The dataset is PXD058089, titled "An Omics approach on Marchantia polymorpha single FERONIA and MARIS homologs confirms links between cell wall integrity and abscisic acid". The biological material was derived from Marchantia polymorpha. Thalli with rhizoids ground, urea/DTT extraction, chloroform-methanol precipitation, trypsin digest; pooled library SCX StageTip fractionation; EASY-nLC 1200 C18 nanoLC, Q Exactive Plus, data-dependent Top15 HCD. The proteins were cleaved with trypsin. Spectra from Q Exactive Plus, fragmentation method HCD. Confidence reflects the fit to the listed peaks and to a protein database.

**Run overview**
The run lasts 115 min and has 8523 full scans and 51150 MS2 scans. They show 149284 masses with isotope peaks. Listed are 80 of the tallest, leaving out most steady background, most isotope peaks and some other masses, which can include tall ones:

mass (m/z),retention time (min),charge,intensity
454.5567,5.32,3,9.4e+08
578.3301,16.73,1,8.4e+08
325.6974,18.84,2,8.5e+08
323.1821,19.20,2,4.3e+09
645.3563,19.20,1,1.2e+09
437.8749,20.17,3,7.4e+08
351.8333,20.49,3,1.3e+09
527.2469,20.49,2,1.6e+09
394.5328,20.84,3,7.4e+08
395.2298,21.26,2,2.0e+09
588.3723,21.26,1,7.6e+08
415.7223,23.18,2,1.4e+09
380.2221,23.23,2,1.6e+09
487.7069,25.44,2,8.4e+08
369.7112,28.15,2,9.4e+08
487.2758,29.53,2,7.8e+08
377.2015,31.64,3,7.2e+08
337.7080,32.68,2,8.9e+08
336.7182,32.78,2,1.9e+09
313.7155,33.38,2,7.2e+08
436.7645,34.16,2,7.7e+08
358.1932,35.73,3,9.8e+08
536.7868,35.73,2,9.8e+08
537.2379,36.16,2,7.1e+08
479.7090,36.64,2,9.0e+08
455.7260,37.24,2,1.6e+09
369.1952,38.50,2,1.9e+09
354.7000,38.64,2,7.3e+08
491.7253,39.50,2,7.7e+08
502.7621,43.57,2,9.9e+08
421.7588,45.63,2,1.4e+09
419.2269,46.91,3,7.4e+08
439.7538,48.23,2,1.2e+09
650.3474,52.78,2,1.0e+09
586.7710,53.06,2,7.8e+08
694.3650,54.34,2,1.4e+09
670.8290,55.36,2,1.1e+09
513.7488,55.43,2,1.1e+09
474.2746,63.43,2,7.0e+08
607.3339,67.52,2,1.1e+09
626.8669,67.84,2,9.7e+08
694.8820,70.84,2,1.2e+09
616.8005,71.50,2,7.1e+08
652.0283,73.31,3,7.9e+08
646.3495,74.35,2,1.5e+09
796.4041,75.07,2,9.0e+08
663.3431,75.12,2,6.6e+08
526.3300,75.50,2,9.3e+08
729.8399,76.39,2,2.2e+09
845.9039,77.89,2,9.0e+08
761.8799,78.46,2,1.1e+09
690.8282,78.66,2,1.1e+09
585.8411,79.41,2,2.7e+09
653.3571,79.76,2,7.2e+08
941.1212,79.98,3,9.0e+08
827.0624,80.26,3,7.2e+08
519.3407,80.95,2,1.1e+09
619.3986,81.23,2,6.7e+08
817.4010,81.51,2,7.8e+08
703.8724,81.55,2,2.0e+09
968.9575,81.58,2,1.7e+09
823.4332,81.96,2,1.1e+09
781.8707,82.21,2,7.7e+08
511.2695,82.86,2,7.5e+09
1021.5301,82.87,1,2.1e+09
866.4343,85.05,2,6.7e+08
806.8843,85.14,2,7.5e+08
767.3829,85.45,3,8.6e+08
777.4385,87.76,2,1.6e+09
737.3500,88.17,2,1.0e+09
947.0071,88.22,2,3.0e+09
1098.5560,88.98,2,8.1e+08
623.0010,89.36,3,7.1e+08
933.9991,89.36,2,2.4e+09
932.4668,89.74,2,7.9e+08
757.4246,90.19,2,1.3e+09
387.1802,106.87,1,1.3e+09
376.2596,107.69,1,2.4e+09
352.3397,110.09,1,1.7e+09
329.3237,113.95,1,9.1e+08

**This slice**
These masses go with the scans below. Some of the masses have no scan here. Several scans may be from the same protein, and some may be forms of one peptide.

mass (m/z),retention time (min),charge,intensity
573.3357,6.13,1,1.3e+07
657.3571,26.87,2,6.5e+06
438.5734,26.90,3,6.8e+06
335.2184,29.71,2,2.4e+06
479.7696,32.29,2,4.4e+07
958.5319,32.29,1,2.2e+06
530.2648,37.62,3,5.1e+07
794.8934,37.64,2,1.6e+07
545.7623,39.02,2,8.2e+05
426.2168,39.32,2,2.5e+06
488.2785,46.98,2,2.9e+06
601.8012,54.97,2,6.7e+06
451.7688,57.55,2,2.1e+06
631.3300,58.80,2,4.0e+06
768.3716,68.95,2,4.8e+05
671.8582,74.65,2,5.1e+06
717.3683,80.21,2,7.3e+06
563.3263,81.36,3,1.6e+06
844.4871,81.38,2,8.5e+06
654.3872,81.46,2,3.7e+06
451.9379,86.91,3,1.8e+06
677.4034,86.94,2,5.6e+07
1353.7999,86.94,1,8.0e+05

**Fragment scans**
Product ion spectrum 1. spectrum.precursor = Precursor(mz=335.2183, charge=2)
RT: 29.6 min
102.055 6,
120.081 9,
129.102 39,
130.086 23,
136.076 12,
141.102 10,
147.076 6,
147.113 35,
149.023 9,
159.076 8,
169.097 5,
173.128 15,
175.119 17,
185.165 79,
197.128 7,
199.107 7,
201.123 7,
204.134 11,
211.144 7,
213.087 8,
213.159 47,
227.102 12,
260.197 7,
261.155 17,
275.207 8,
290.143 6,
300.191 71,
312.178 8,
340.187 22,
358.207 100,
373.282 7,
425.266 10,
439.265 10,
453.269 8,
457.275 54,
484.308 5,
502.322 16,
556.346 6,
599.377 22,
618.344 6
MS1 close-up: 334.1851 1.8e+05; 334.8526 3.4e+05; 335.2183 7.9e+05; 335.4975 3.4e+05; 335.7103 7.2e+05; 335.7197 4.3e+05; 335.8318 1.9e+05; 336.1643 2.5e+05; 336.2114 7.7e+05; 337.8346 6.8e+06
Top candidate: LVVPGGK (0.98)
From: Uncharacterized protein (Mp_5g02390, A0AAF6BE60)
Identified fragments: 147.11 y1; 204.13 y2; 261.16 y3; 358.21 y4; 457.28 y5; 556.35 y6; 213.16 b2; 129.10 y1-H2O; 130.09 y1-NH3; 185.17 a2; 197.13 internal VP

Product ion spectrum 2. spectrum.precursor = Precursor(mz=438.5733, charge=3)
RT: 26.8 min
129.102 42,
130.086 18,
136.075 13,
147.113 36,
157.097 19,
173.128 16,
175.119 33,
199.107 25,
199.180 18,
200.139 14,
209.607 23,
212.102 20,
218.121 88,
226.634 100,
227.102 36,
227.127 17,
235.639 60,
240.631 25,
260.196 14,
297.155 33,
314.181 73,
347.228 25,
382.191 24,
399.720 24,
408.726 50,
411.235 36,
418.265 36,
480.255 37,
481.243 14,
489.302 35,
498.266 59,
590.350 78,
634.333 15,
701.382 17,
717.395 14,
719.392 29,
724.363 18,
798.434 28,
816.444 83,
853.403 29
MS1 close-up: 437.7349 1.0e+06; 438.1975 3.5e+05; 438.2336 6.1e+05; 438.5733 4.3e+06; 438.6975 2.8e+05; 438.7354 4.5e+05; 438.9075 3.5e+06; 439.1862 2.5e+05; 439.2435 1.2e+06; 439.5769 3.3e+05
Top candidate: KANPSPETAASLK (0.99)
From: 26S proteasome regulatory subunit RPN7 (AXG93_2018s1130, A0A176WFP0)
Identified fragments: 147.11 y1; 260.20 y2; 347.23 y3; 418.27 y4; 489.30 y5; 590.35 y6; 719.39 y7; 816.44 y8; 408.73 y8++; 200.14 b2; 314.18 b3; 411.24 b4; 498.27 b5; 724.36 b7; 129.10 y1-H2O; 130.09 y1-NH3; 701.38 y7-H2O; 798.43 y8-H2O; 399.72 y8-H2O++; 297.16 b3-NH3; 480.26 b5-H2O; 481.24 b5-NH3; 240.63 b5-H2O++; 199.11 internal PE-CO; 212.10 internal NP; 227.10 internal PE

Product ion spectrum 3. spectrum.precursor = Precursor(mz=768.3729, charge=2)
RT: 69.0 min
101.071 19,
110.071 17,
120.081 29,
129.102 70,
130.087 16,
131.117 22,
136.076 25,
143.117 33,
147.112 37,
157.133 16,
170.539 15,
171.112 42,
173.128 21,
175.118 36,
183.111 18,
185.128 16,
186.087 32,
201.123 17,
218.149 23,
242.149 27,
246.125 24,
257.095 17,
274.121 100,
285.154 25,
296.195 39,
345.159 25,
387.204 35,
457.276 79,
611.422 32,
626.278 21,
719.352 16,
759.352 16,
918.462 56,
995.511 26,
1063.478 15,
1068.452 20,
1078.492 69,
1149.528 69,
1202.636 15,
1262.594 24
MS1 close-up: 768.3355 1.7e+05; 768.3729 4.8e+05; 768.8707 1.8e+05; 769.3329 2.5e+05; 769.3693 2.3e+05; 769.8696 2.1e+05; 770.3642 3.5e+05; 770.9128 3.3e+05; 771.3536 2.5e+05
Top candidate: IC(+57.02)LAC(+57.02)GEFQPAAAK (0.98)
From: Uncharacterized protein (Mp_5g02390, A0AAF6BE60)
Identified fragments: 147.11 y1; 218.15 y2; 457.28 y5; 918.46 y9; 1078.49 y10; 1149.53 y11; 274.12 b2; 387.20 b3; 129.10 y1-H2O; 130.09 y1-NH3; 201.12 y2-NH3; 246.13 a2; 157.13 internal LA-CO; 185.13 internal LA; 345.16 internal C(+57.02)LA; 101.07 Imm-Q; 120.08 Imm-F

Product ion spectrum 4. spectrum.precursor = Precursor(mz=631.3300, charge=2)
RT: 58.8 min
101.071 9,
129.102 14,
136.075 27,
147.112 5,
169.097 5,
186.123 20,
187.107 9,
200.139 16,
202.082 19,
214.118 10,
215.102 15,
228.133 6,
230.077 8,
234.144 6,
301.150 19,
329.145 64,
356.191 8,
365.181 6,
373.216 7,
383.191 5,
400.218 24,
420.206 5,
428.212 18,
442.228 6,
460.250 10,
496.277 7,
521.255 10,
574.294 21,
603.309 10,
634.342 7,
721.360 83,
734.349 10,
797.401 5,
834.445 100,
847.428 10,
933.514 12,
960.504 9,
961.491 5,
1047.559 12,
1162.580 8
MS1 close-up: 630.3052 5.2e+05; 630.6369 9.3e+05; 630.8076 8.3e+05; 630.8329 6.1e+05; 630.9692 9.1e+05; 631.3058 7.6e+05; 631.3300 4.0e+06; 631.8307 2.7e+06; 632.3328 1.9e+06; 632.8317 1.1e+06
Top candidate: VDNVIFNSPTR (0.99)
From: Uncharacterized protein (AXG93_2145s1940, A0A176VYL4)
Identified fragments: 373.22 y3; 460.25 y4; 574.29 y5; 721.36 y6; 834.45 y7; 933.51 y8; 1047.56 y9; 1162.58 y10; 215.10 b2; 329.15 b3; 428.21 b4; 356.19 y3-NH3; 187.11 a2; 301.15 a3; 400.22 a4; 186.12 internal NV-CO; 202.08 internal NS; 214.12 internal NV; 230.08 internal DN; 442.23 internal DNVI
Apparently also in the isolation window: MKEGQQDIYYITGESK, 3+, precursor 630.64. Ions: 147.11 y1; 234.14 y2; 420.21 y4; 521.26 y5; 634.34 y6; 797.40 y7

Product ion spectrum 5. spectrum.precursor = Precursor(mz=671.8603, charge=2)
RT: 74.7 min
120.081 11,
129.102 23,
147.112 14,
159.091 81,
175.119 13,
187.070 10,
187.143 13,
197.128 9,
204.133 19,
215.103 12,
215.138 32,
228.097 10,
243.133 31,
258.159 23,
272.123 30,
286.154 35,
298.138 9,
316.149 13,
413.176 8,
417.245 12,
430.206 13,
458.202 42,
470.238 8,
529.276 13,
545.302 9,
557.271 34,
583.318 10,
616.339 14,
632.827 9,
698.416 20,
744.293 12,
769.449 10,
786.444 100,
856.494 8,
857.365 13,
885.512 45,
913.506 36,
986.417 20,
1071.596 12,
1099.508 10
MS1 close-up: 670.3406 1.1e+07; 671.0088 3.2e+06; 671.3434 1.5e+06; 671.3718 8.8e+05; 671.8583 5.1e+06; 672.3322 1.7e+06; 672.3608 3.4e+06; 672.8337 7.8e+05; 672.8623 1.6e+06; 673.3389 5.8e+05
Top candidate: GDVWVIGAQNVGK (0.99)
From: G domain-containing protein (Mp_7g03470, A0AAF6BVS0)
Identified fragments: 147.11 y1; 204.13 y2; 417.25 y4; 545.30 y5; 616.34 y6; 786.44 y8; 885.51 y9; 1071.60 y10; 272.12 b3; 458.20 b4; 557.27 b5; 129.10 y1-H2O; 430.21 a4; 529.28 a5; 215.10 internal DV; 258.16 internal VW-CO; 286.15 internal VW; 159.09 Imm-W

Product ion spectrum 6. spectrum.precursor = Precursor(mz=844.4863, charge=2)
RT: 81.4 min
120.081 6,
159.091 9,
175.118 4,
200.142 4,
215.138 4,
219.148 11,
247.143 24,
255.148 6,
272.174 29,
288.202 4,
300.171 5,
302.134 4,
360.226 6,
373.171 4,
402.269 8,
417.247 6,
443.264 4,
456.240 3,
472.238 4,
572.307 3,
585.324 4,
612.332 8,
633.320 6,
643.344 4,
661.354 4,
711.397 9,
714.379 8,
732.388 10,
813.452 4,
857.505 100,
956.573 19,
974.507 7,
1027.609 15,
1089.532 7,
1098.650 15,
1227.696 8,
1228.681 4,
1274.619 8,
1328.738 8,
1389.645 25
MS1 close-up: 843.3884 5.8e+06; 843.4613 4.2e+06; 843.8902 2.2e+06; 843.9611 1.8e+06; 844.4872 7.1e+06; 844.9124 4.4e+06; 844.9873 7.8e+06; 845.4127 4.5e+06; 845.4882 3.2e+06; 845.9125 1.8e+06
Top candidate: VFLTEAAVPGTTVGVVK (0.99)
From: G domain-containing protein (Mp_7g03470, A0AAF6BVS0)
Identified fragments: 402.27 y4; 857.51 y9; 956.57 y10; 1027.61 y11; 1098.65 y12; 1227.70 y13; 1328.74 y14; 247.14 b2; 360.23 b3; 661.35 b6; 732.39 b7; 443.26 b4-H2O; 572.31 b5-H2O; 643.34 b6-H2O; 714.38 b7-H2O; 813.45 b8-H2O; 219.15 a2; 215.14 internal LT; 302.13 internal TEA; 373.17 internal TEAA; 456.24 internal PGTTV; 120.08 Imm-F
Apparently also in the isolation window: WIDGQDSEELVELR, 2+, precursor 844.91. Ions: 175.12 y1; 288.20 y2; 300.17 b2; 417.25 y3; 974.51 y8; 1089.53 y9; 1274.62 y11; 1389.65 y12

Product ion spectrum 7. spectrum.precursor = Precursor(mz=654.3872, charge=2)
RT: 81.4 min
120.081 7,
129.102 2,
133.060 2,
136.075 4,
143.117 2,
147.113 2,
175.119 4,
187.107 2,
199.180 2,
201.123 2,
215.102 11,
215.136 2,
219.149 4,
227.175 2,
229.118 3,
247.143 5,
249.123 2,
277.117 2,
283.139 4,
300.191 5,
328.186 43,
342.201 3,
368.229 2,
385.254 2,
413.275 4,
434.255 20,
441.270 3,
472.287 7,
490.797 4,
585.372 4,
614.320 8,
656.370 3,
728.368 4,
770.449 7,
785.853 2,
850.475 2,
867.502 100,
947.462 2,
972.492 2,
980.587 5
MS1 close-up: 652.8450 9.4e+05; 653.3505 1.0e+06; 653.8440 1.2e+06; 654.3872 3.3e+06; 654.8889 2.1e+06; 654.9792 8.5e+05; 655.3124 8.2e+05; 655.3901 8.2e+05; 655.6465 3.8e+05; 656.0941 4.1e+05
Top candidate: VDLLPGQISPIR (0.99)
From: G domain-containing protein (Mp_7g03470, A0AAF6BVS0)
Identified fragments: 175.12 y1; 385.25 y3; 472.29 y4; 585.37 y5; 770.45 y7; 867.50 y8; 434.26 y8++; 980.59 y9; 490.80 y9++; 215.10 b2; 328.19 b3; 441.27 b4; 368.23 y3-NH3; 850.48 y8-NH3; 187.11 a2; 300.19 a3; 413.28 a4; 199.18 internal LL-CO; 201.12 internal IS; 227.18 internal LL; 229.12 internal DL; 283.14 internal PGQ; 342.20 internal DLL

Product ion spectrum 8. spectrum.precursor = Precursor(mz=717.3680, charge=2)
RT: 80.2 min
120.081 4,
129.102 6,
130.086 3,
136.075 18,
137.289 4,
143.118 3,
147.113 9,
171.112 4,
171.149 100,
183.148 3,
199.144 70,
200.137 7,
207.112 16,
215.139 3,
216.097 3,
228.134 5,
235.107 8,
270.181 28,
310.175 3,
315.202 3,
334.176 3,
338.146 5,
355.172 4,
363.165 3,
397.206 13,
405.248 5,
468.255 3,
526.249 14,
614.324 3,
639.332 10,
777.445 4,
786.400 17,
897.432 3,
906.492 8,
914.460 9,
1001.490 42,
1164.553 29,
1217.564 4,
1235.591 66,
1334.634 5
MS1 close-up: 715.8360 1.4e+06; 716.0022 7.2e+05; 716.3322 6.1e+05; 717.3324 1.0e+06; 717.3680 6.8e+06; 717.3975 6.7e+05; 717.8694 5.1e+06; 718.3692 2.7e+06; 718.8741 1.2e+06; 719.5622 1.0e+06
Top candidate: VVAYSQFLESYK (0.99)
From: 26S proteasome regulatory subunit RPN7 (AXG93_2018s1130, A0A176WFP0)
Identified fragments: 147.11 y1; 310.18 y2; 397.21 y3; 526.25 y4; 639.33 y5; 786.40 y6; 914.46 y7; 1001.49 y8; 1164.55 y9; 1235.59 y10; 199.14 b2; 270.18 b3; 129.10 y1-H2O; 130.09 y1-NH3; 897.43 y7-NH3; 171.15 a2; 143.12 internal VA-CO; 171.11 internal VA; 207.11 internal AY-CO; 216.10 internal SQ; 235.11 internal AY; 334.18 internal VAY; 363.17 internal SQF; 120.08 Imm-F; 136.08 Imm-Y

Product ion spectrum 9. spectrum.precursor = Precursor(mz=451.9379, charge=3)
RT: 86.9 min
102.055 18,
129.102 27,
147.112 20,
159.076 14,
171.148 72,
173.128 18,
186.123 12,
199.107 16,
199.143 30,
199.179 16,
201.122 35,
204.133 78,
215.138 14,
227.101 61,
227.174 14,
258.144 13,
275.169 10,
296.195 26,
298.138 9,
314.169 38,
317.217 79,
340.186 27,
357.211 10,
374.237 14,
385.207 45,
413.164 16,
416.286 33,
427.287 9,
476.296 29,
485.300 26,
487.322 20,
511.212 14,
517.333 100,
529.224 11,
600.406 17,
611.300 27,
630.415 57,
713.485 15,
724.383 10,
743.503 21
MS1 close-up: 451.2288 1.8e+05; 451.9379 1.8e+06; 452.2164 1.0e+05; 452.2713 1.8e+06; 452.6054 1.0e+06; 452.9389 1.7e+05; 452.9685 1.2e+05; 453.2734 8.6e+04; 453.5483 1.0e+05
Top candidate: VVDAPEILTVIGK (0.99)
From: 26S proteasome regulatory subunit RPN7 (AXG93_2018s1130, A0A176WFP0)
Identified fragments: 147.11 y1; 204.13 y2; 317.22 y3; 416.29 y4; 517.33 y5; 630.42 y6; 743.50 y7; 485.30 y9++; 199.14 b2; 314.17 b3; 385.21 b4; 611.30 b6; 724.38 b7; 129.10 y1-H2O; 186.12 y2-H2O; 476.30 y9-H2O++; 171.15 a2; 357.21 a4; 173.13 internal TV-CO; 199.11 internal PE-CO; 199.18 internal IL-CO; 201.12 internal TV; 215.14 internal LT; 227.10 internal PE; 227.17 internal IL; 298.14 internal APE; 340.19 internal PEI; 413.16 internal DAPE; 427.29 internal ILTV; 102.06 Imm-E
Apparently also in the isolation window: EGDQVLLLIVQK, 3+, precursor 452.27. Ions: 275.17 y2; 374.24 y3; 487.32 y4; 529.22 b5; 600.41 y5; 713.49 y6

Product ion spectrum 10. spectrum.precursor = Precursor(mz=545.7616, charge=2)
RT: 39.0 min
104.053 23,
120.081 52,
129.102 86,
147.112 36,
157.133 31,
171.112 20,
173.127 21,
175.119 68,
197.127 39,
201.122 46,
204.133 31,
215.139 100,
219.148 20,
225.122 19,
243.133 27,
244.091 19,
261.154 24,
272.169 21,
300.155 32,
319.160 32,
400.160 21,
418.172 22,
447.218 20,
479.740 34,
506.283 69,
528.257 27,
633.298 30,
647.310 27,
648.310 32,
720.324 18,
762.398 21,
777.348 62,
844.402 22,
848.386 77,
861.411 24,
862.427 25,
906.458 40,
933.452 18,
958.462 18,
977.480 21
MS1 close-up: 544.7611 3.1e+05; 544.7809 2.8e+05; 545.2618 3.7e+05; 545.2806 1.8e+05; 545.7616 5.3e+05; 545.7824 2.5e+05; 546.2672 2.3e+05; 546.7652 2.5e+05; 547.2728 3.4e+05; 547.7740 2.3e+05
Top candidate: ELAGSWQDGK (0.99)
From: G domain-containing protein (Mp_7g03470, A0AAF6BVS0)
Identified fragments: 147.11 y1; 204.13 y2; 319.16 y3; 447.22 y4; 633.30 y5; 720.32 y6; 777.35 y7; 848.39 y8; 243.13 b2; 129.10 y1-H2O; 225.12 b2-H2O; 215.14 a2

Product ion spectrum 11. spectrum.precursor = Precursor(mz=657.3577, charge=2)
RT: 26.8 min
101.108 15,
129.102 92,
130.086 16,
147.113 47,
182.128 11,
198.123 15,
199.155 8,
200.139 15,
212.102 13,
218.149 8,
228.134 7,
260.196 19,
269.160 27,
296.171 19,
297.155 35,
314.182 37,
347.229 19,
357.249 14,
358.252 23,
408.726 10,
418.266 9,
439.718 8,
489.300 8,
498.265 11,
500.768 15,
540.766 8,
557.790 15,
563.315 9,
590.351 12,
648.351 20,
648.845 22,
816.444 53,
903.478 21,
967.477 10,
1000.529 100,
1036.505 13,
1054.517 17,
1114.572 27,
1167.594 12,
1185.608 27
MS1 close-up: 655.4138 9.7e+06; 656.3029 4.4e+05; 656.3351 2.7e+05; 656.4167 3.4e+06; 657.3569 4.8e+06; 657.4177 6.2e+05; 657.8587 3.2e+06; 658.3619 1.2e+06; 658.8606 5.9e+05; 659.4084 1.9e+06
The same neutral mass as scan 2, at another charge and at about the same time. Shared peaks include scan 2's y1, y2, y3, y4, y5, y6, y8 and y8++.
Top candidate: KANPSPETAASLK (0.99)
From: 26S proteasome regulatory subunit RPN7 (AXG93_2018s1130, A0A176WFP0)
Identified fragments: 147.11 y1; 260.20 y2; 347.23 y3; 418.27 y4; 489.30 y5; 590.35 y6; 816.44 y8; 408.73 y8++; 903.48 y9; 1000.53 y10; 500.77 y10++; 1114.57 y11; 557.79 y11++; 1185.61 y12; 200.14 b2; 314.18 b3; 498.27 b5; 967.48 b10; 1054.52 b11; 1167.59 b12; 129.10 y1-H2O; 130.09 y1-NH3; 182.13 b2-H2O; 296.17 b3-H2O; 297.16 b3-NH3; 439.72 b9-H2O++; 1036.51 b11-H2O; 101.11 a1; 648.35 parent-H2O++; 648.85 parent-NH3++; 212.10 internal NP

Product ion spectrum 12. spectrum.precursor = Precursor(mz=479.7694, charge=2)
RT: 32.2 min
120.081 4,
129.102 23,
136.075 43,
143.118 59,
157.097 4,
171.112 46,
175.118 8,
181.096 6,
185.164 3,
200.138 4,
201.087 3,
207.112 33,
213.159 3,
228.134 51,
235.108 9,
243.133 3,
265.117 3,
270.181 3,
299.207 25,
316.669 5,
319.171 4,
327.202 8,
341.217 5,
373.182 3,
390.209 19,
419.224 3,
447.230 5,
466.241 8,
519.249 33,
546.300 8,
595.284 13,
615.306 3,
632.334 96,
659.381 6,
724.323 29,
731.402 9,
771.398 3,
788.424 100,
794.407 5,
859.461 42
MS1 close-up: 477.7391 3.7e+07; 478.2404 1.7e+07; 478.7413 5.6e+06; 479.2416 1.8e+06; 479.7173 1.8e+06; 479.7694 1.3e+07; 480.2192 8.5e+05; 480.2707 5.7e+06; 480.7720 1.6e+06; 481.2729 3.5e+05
Top candidate: VAGVLETNR (0.99)
From: 26S proteasome regulatory subunit RPN7 (AXG93_2018s1130, A0A176WFP0)
Identified fragments: 175.12 y1; 390.21 y3; 519.25 y4; 632.33 y5; 316.67 y5++; 731.40 y6; 788.42 y7; 859.46 y8; 171.11 b2; 228.13 b3; 327.20 b4; 373.18 y3-NH3; 615.31 y5-NH3; 771.40 y7-NH3; 143.12 a2; 200.14 a3; 299.21 a4; 129.10 internal GV-CO; 157.10 internal GV; 185.16 internal VL-CO; 213.16 internal VL; 243.13 internal LE; 270.18 internal GVL; 341.22 internal AGVL

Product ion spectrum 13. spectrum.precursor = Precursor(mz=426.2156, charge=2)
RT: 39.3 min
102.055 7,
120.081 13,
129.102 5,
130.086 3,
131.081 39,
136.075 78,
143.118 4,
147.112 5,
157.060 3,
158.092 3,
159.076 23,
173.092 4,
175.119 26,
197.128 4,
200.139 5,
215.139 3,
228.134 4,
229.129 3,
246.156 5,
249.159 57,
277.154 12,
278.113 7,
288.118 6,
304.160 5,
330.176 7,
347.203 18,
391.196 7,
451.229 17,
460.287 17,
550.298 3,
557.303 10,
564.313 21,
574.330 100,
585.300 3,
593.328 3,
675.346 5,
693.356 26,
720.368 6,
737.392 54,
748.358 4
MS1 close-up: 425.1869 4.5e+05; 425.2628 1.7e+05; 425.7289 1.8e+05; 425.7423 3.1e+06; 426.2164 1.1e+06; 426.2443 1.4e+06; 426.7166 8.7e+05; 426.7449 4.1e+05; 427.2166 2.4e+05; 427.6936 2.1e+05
Top candidate: SAELFER (0.99)
From: G domain-containing protein (Mp_7g03470, A0AAF6BVS0)
Identified fragments: 175.12 y1; 304.16 y2; 451.23 y3; 564.31 y4; 693.36 y5; 159.08 b2; 288.12 b3; 158.09 y1-NH3; 675.35 y5-H2O; 131.08 a2; 102.06 Imm-E; 120.08 Imm-F
Apparently also in the isolation window: IYNITAR, 2+, precursor 425.74. Ions: 246.16 y2; 277.15 b2; 347.20 y3; 391.20 b3; 460.29 y4; 574.33 y5; 737.39 y6

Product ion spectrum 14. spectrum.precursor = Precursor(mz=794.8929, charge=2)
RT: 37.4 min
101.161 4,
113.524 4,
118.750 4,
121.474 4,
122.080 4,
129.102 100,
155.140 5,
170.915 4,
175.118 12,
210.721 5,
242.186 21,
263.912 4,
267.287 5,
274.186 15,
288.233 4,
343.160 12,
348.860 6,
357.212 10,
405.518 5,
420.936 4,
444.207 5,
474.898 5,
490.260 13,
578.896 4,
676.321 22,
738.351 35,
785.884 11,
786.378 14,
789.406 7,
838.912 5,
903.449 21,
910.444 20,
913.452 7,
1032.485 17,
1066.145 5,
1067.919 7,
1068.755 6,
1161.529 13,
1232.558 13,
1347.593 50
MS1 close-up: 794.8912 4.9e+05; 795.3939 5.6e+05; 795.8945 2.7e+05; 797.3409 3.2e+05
Top candidate: IKDAEENLGESEVR (0.99)
From: 26S proteasome regulatory subunit RPN7 (AXG93_2018s1130, A0A176WFP0)
Identified fragments: 175.12 y1; 274.19 y2; 490.26 y4; 676.32 y6; 789.41 y7; 903.45 y8; 1032.49 y9; 1161.53 y10; 1232.56 y11; 1347.59 y12; 738.35 y13++; 242.19 b2; 357.21 b3; 913.45 b8; 785.88 parent-H2O++; 786.38 parent-NH3++; 444.21 internal KDAE

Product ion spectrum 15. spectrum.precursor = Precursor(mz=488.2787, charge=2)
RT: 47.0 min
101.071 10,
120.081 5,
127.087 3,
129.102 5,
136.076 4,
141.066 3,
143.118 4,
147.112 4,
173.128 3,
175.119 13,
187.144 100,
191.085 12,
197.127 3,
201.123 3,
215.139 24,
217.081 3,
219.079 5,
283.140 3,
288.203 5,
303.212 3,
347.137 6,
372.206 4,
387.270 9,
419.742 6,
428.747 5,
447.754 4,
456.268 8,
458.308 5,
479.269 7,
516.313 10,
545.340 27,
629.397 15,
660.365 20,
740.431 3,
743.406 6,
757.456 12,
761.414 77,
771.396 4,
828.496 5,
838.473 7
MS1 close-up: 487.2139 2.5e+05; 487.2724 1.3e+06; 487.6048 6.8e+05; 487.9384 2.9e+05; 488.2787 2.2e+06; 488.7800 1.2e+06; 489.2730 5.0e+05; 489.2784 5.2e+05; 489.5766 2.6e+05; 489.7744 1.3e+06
Top candidate: TLTDSAVLR (0.99)
From: Uncharacterized protein (AXG93_1976s1120, A0A176VDA3)
Identified fragments: 175.12 y1; 288.20 y2; 387.27 y3; 458.31 y4; 545.34 y5; 660.37 y6; 761.41 y7; 215.14 b2; 743.41 y7-H2O; 372.21 y7-H2O++; 428.75 y8-H2O++; 197.13 b2-H2O; 187.14 a2; 479.27 parent-H2O++; 217.08 internal TD

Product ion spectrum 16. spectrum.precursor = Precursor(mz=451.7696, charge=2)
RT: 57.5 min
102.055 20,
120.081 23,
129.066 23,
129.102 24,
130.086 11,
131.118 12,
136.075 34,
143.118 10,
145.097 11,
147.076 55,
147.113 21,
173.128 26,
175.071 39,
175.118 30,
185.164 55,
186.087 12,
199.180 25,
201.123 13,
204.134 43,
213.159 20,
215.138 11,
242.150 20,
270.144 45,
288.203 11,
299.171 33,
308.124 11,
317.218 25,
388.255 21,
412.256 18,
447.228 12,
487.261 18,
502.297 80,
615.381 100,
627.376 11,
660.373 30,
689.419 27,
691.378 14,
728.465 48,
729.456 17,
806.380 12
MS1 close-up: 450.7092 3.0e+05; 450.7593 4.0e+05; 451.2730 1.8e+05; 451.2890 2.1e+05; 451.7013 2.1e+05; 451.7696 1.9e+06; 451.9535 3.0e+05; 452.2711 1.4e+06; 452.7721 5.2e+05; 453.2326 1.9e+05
Top candidate: SSLINALGK (0.99)
From: G domain-containing protein (Mp_7g03470, A0AAF6BVS0)
Identified fragments: 147.11 y1; 204.13 y2; 317.22 y3; 388.26 y4; 502.30 y5; 615.38 y6; 728.47 y7; 175.07 b2; 129.10 y1-H2O; 130.09 y1-NH3; 270.14 b3-H2O; 147.08 a2; 173.13 internal SL-CO; 186.09 internal NA; 201.12 internal SL; 242.15 internal ALG; 299.17 internal INA; 412.26 internal LINA

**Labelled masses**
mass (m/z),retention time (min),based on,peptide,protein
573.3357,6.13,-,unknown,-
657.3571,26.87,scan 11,KANPSPETAASLK,26S proteasome regulatory subunit RPN7 (A0A176WFP0)
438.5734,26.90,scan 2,KANPSPETAASLK,26S proteasome regulatory subunit RPN7 (A0A176WFP0)
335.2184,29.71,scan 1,LVVPGGK,Uncharacterized protein (A0AAF6BE60)
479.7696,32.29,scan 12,VAGVLETNR,26S proteasome regulatory subunit RPN7 (A0A176WFP0)
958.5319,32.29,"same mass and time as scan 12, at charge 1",VAGVLETNR,26S proteasome regulatory subunit RPN7 (A0A176WFP0)
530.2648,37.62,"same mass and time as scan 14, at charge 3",IKDAEENLGESEVR,26S proteasome regulatory subunit RPN7 (A0A176WFP0)
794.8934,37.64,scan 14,IKDAEENLGESEVR,26S proteasome regulatory subunit RPN7 (A0A176WFP0)
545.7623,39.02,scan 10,ELAGSWQDGK,G domain-containing protein (A0AAF6BVS0)
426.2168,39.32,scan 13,SAELFER,G domain-containing protein (A0AAF6BVS0)
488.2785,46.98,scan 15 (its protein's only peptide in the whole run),TLTDSAVLR,Uncharacterized protein (A0A176VDA3) (rests on one peptide)
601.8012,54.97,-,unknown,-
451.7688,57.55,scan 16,SSLINALGK,G domain-containing protein (A0AAF6BVS0)
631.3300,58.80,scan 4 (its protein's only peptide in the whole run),VDNVIFNSPTR,Uncharacterized protein (A0A176VYL4) (rests on one peptide)
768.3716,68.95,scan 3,IC(+57.02)LAC(+57.02)GEFQPAAAK,Uncharacterized protein (A0AAF6BE60)
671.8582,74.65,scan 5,GDVWVIGAQNVGK,G domain-containing protein (A0AAF6BVS0)
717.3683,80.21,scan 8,VVAYSQFLESYK,26S proteasome regulatory subunit RPN7 (A0A176WFP0)
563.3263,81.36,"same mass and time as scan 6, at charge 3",VFLTEAAVPGTTVGVVK,G domain-containing protein (A0AAF6BVS0)
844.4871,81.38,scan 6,VFLTEAAVPGTTVGVVK,G domain-containing protein (A0AAF6BVS0)
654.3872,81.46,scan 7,VDLLPGQISPIR,G domain-containing protein (A0AAF6BVS0)
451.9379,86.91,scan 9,VVDAPEILTVIGK,26S proteasome regulatory subunit RPN7 (A0A176WFP0)
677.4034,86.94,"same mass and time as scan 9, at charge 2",VVDAPEILTVIGK,26S proteasome regulatory subunit RPN7 (A0A176WFP0)
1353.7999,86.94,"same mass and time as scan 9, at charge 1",VVDAPEILTVIGK,26S proteasome regulatory subunit RPN7 (A0A176WFP0)

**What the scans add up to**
- Scans 1 and 3: 2 peptides of Uncharacterized protein (Mp_5g02390, A0AAF6BE60). These scans cover residues 68-81 and 345-351 of its 363 residues.
- Scans 2, 8, 9, 11, 12 and 14: 5 peptides of 26S proteasome regulatory subunit RPN7 (AXG93_2018s1130, A0A176WFP0). These scans cover residues 26-38, 90-103, 242-254, 303-314 and 352-360 of its 391 residues.
- Scans 5, 6, 7, 10, 13 and 16: 6 peptides of G domain-containing protein (Mp_7g03470, A0AAF6BVS0). These scans cover residues 323-332, 346-357, 403-424, 437-453 and 545-551 of its 652 residues.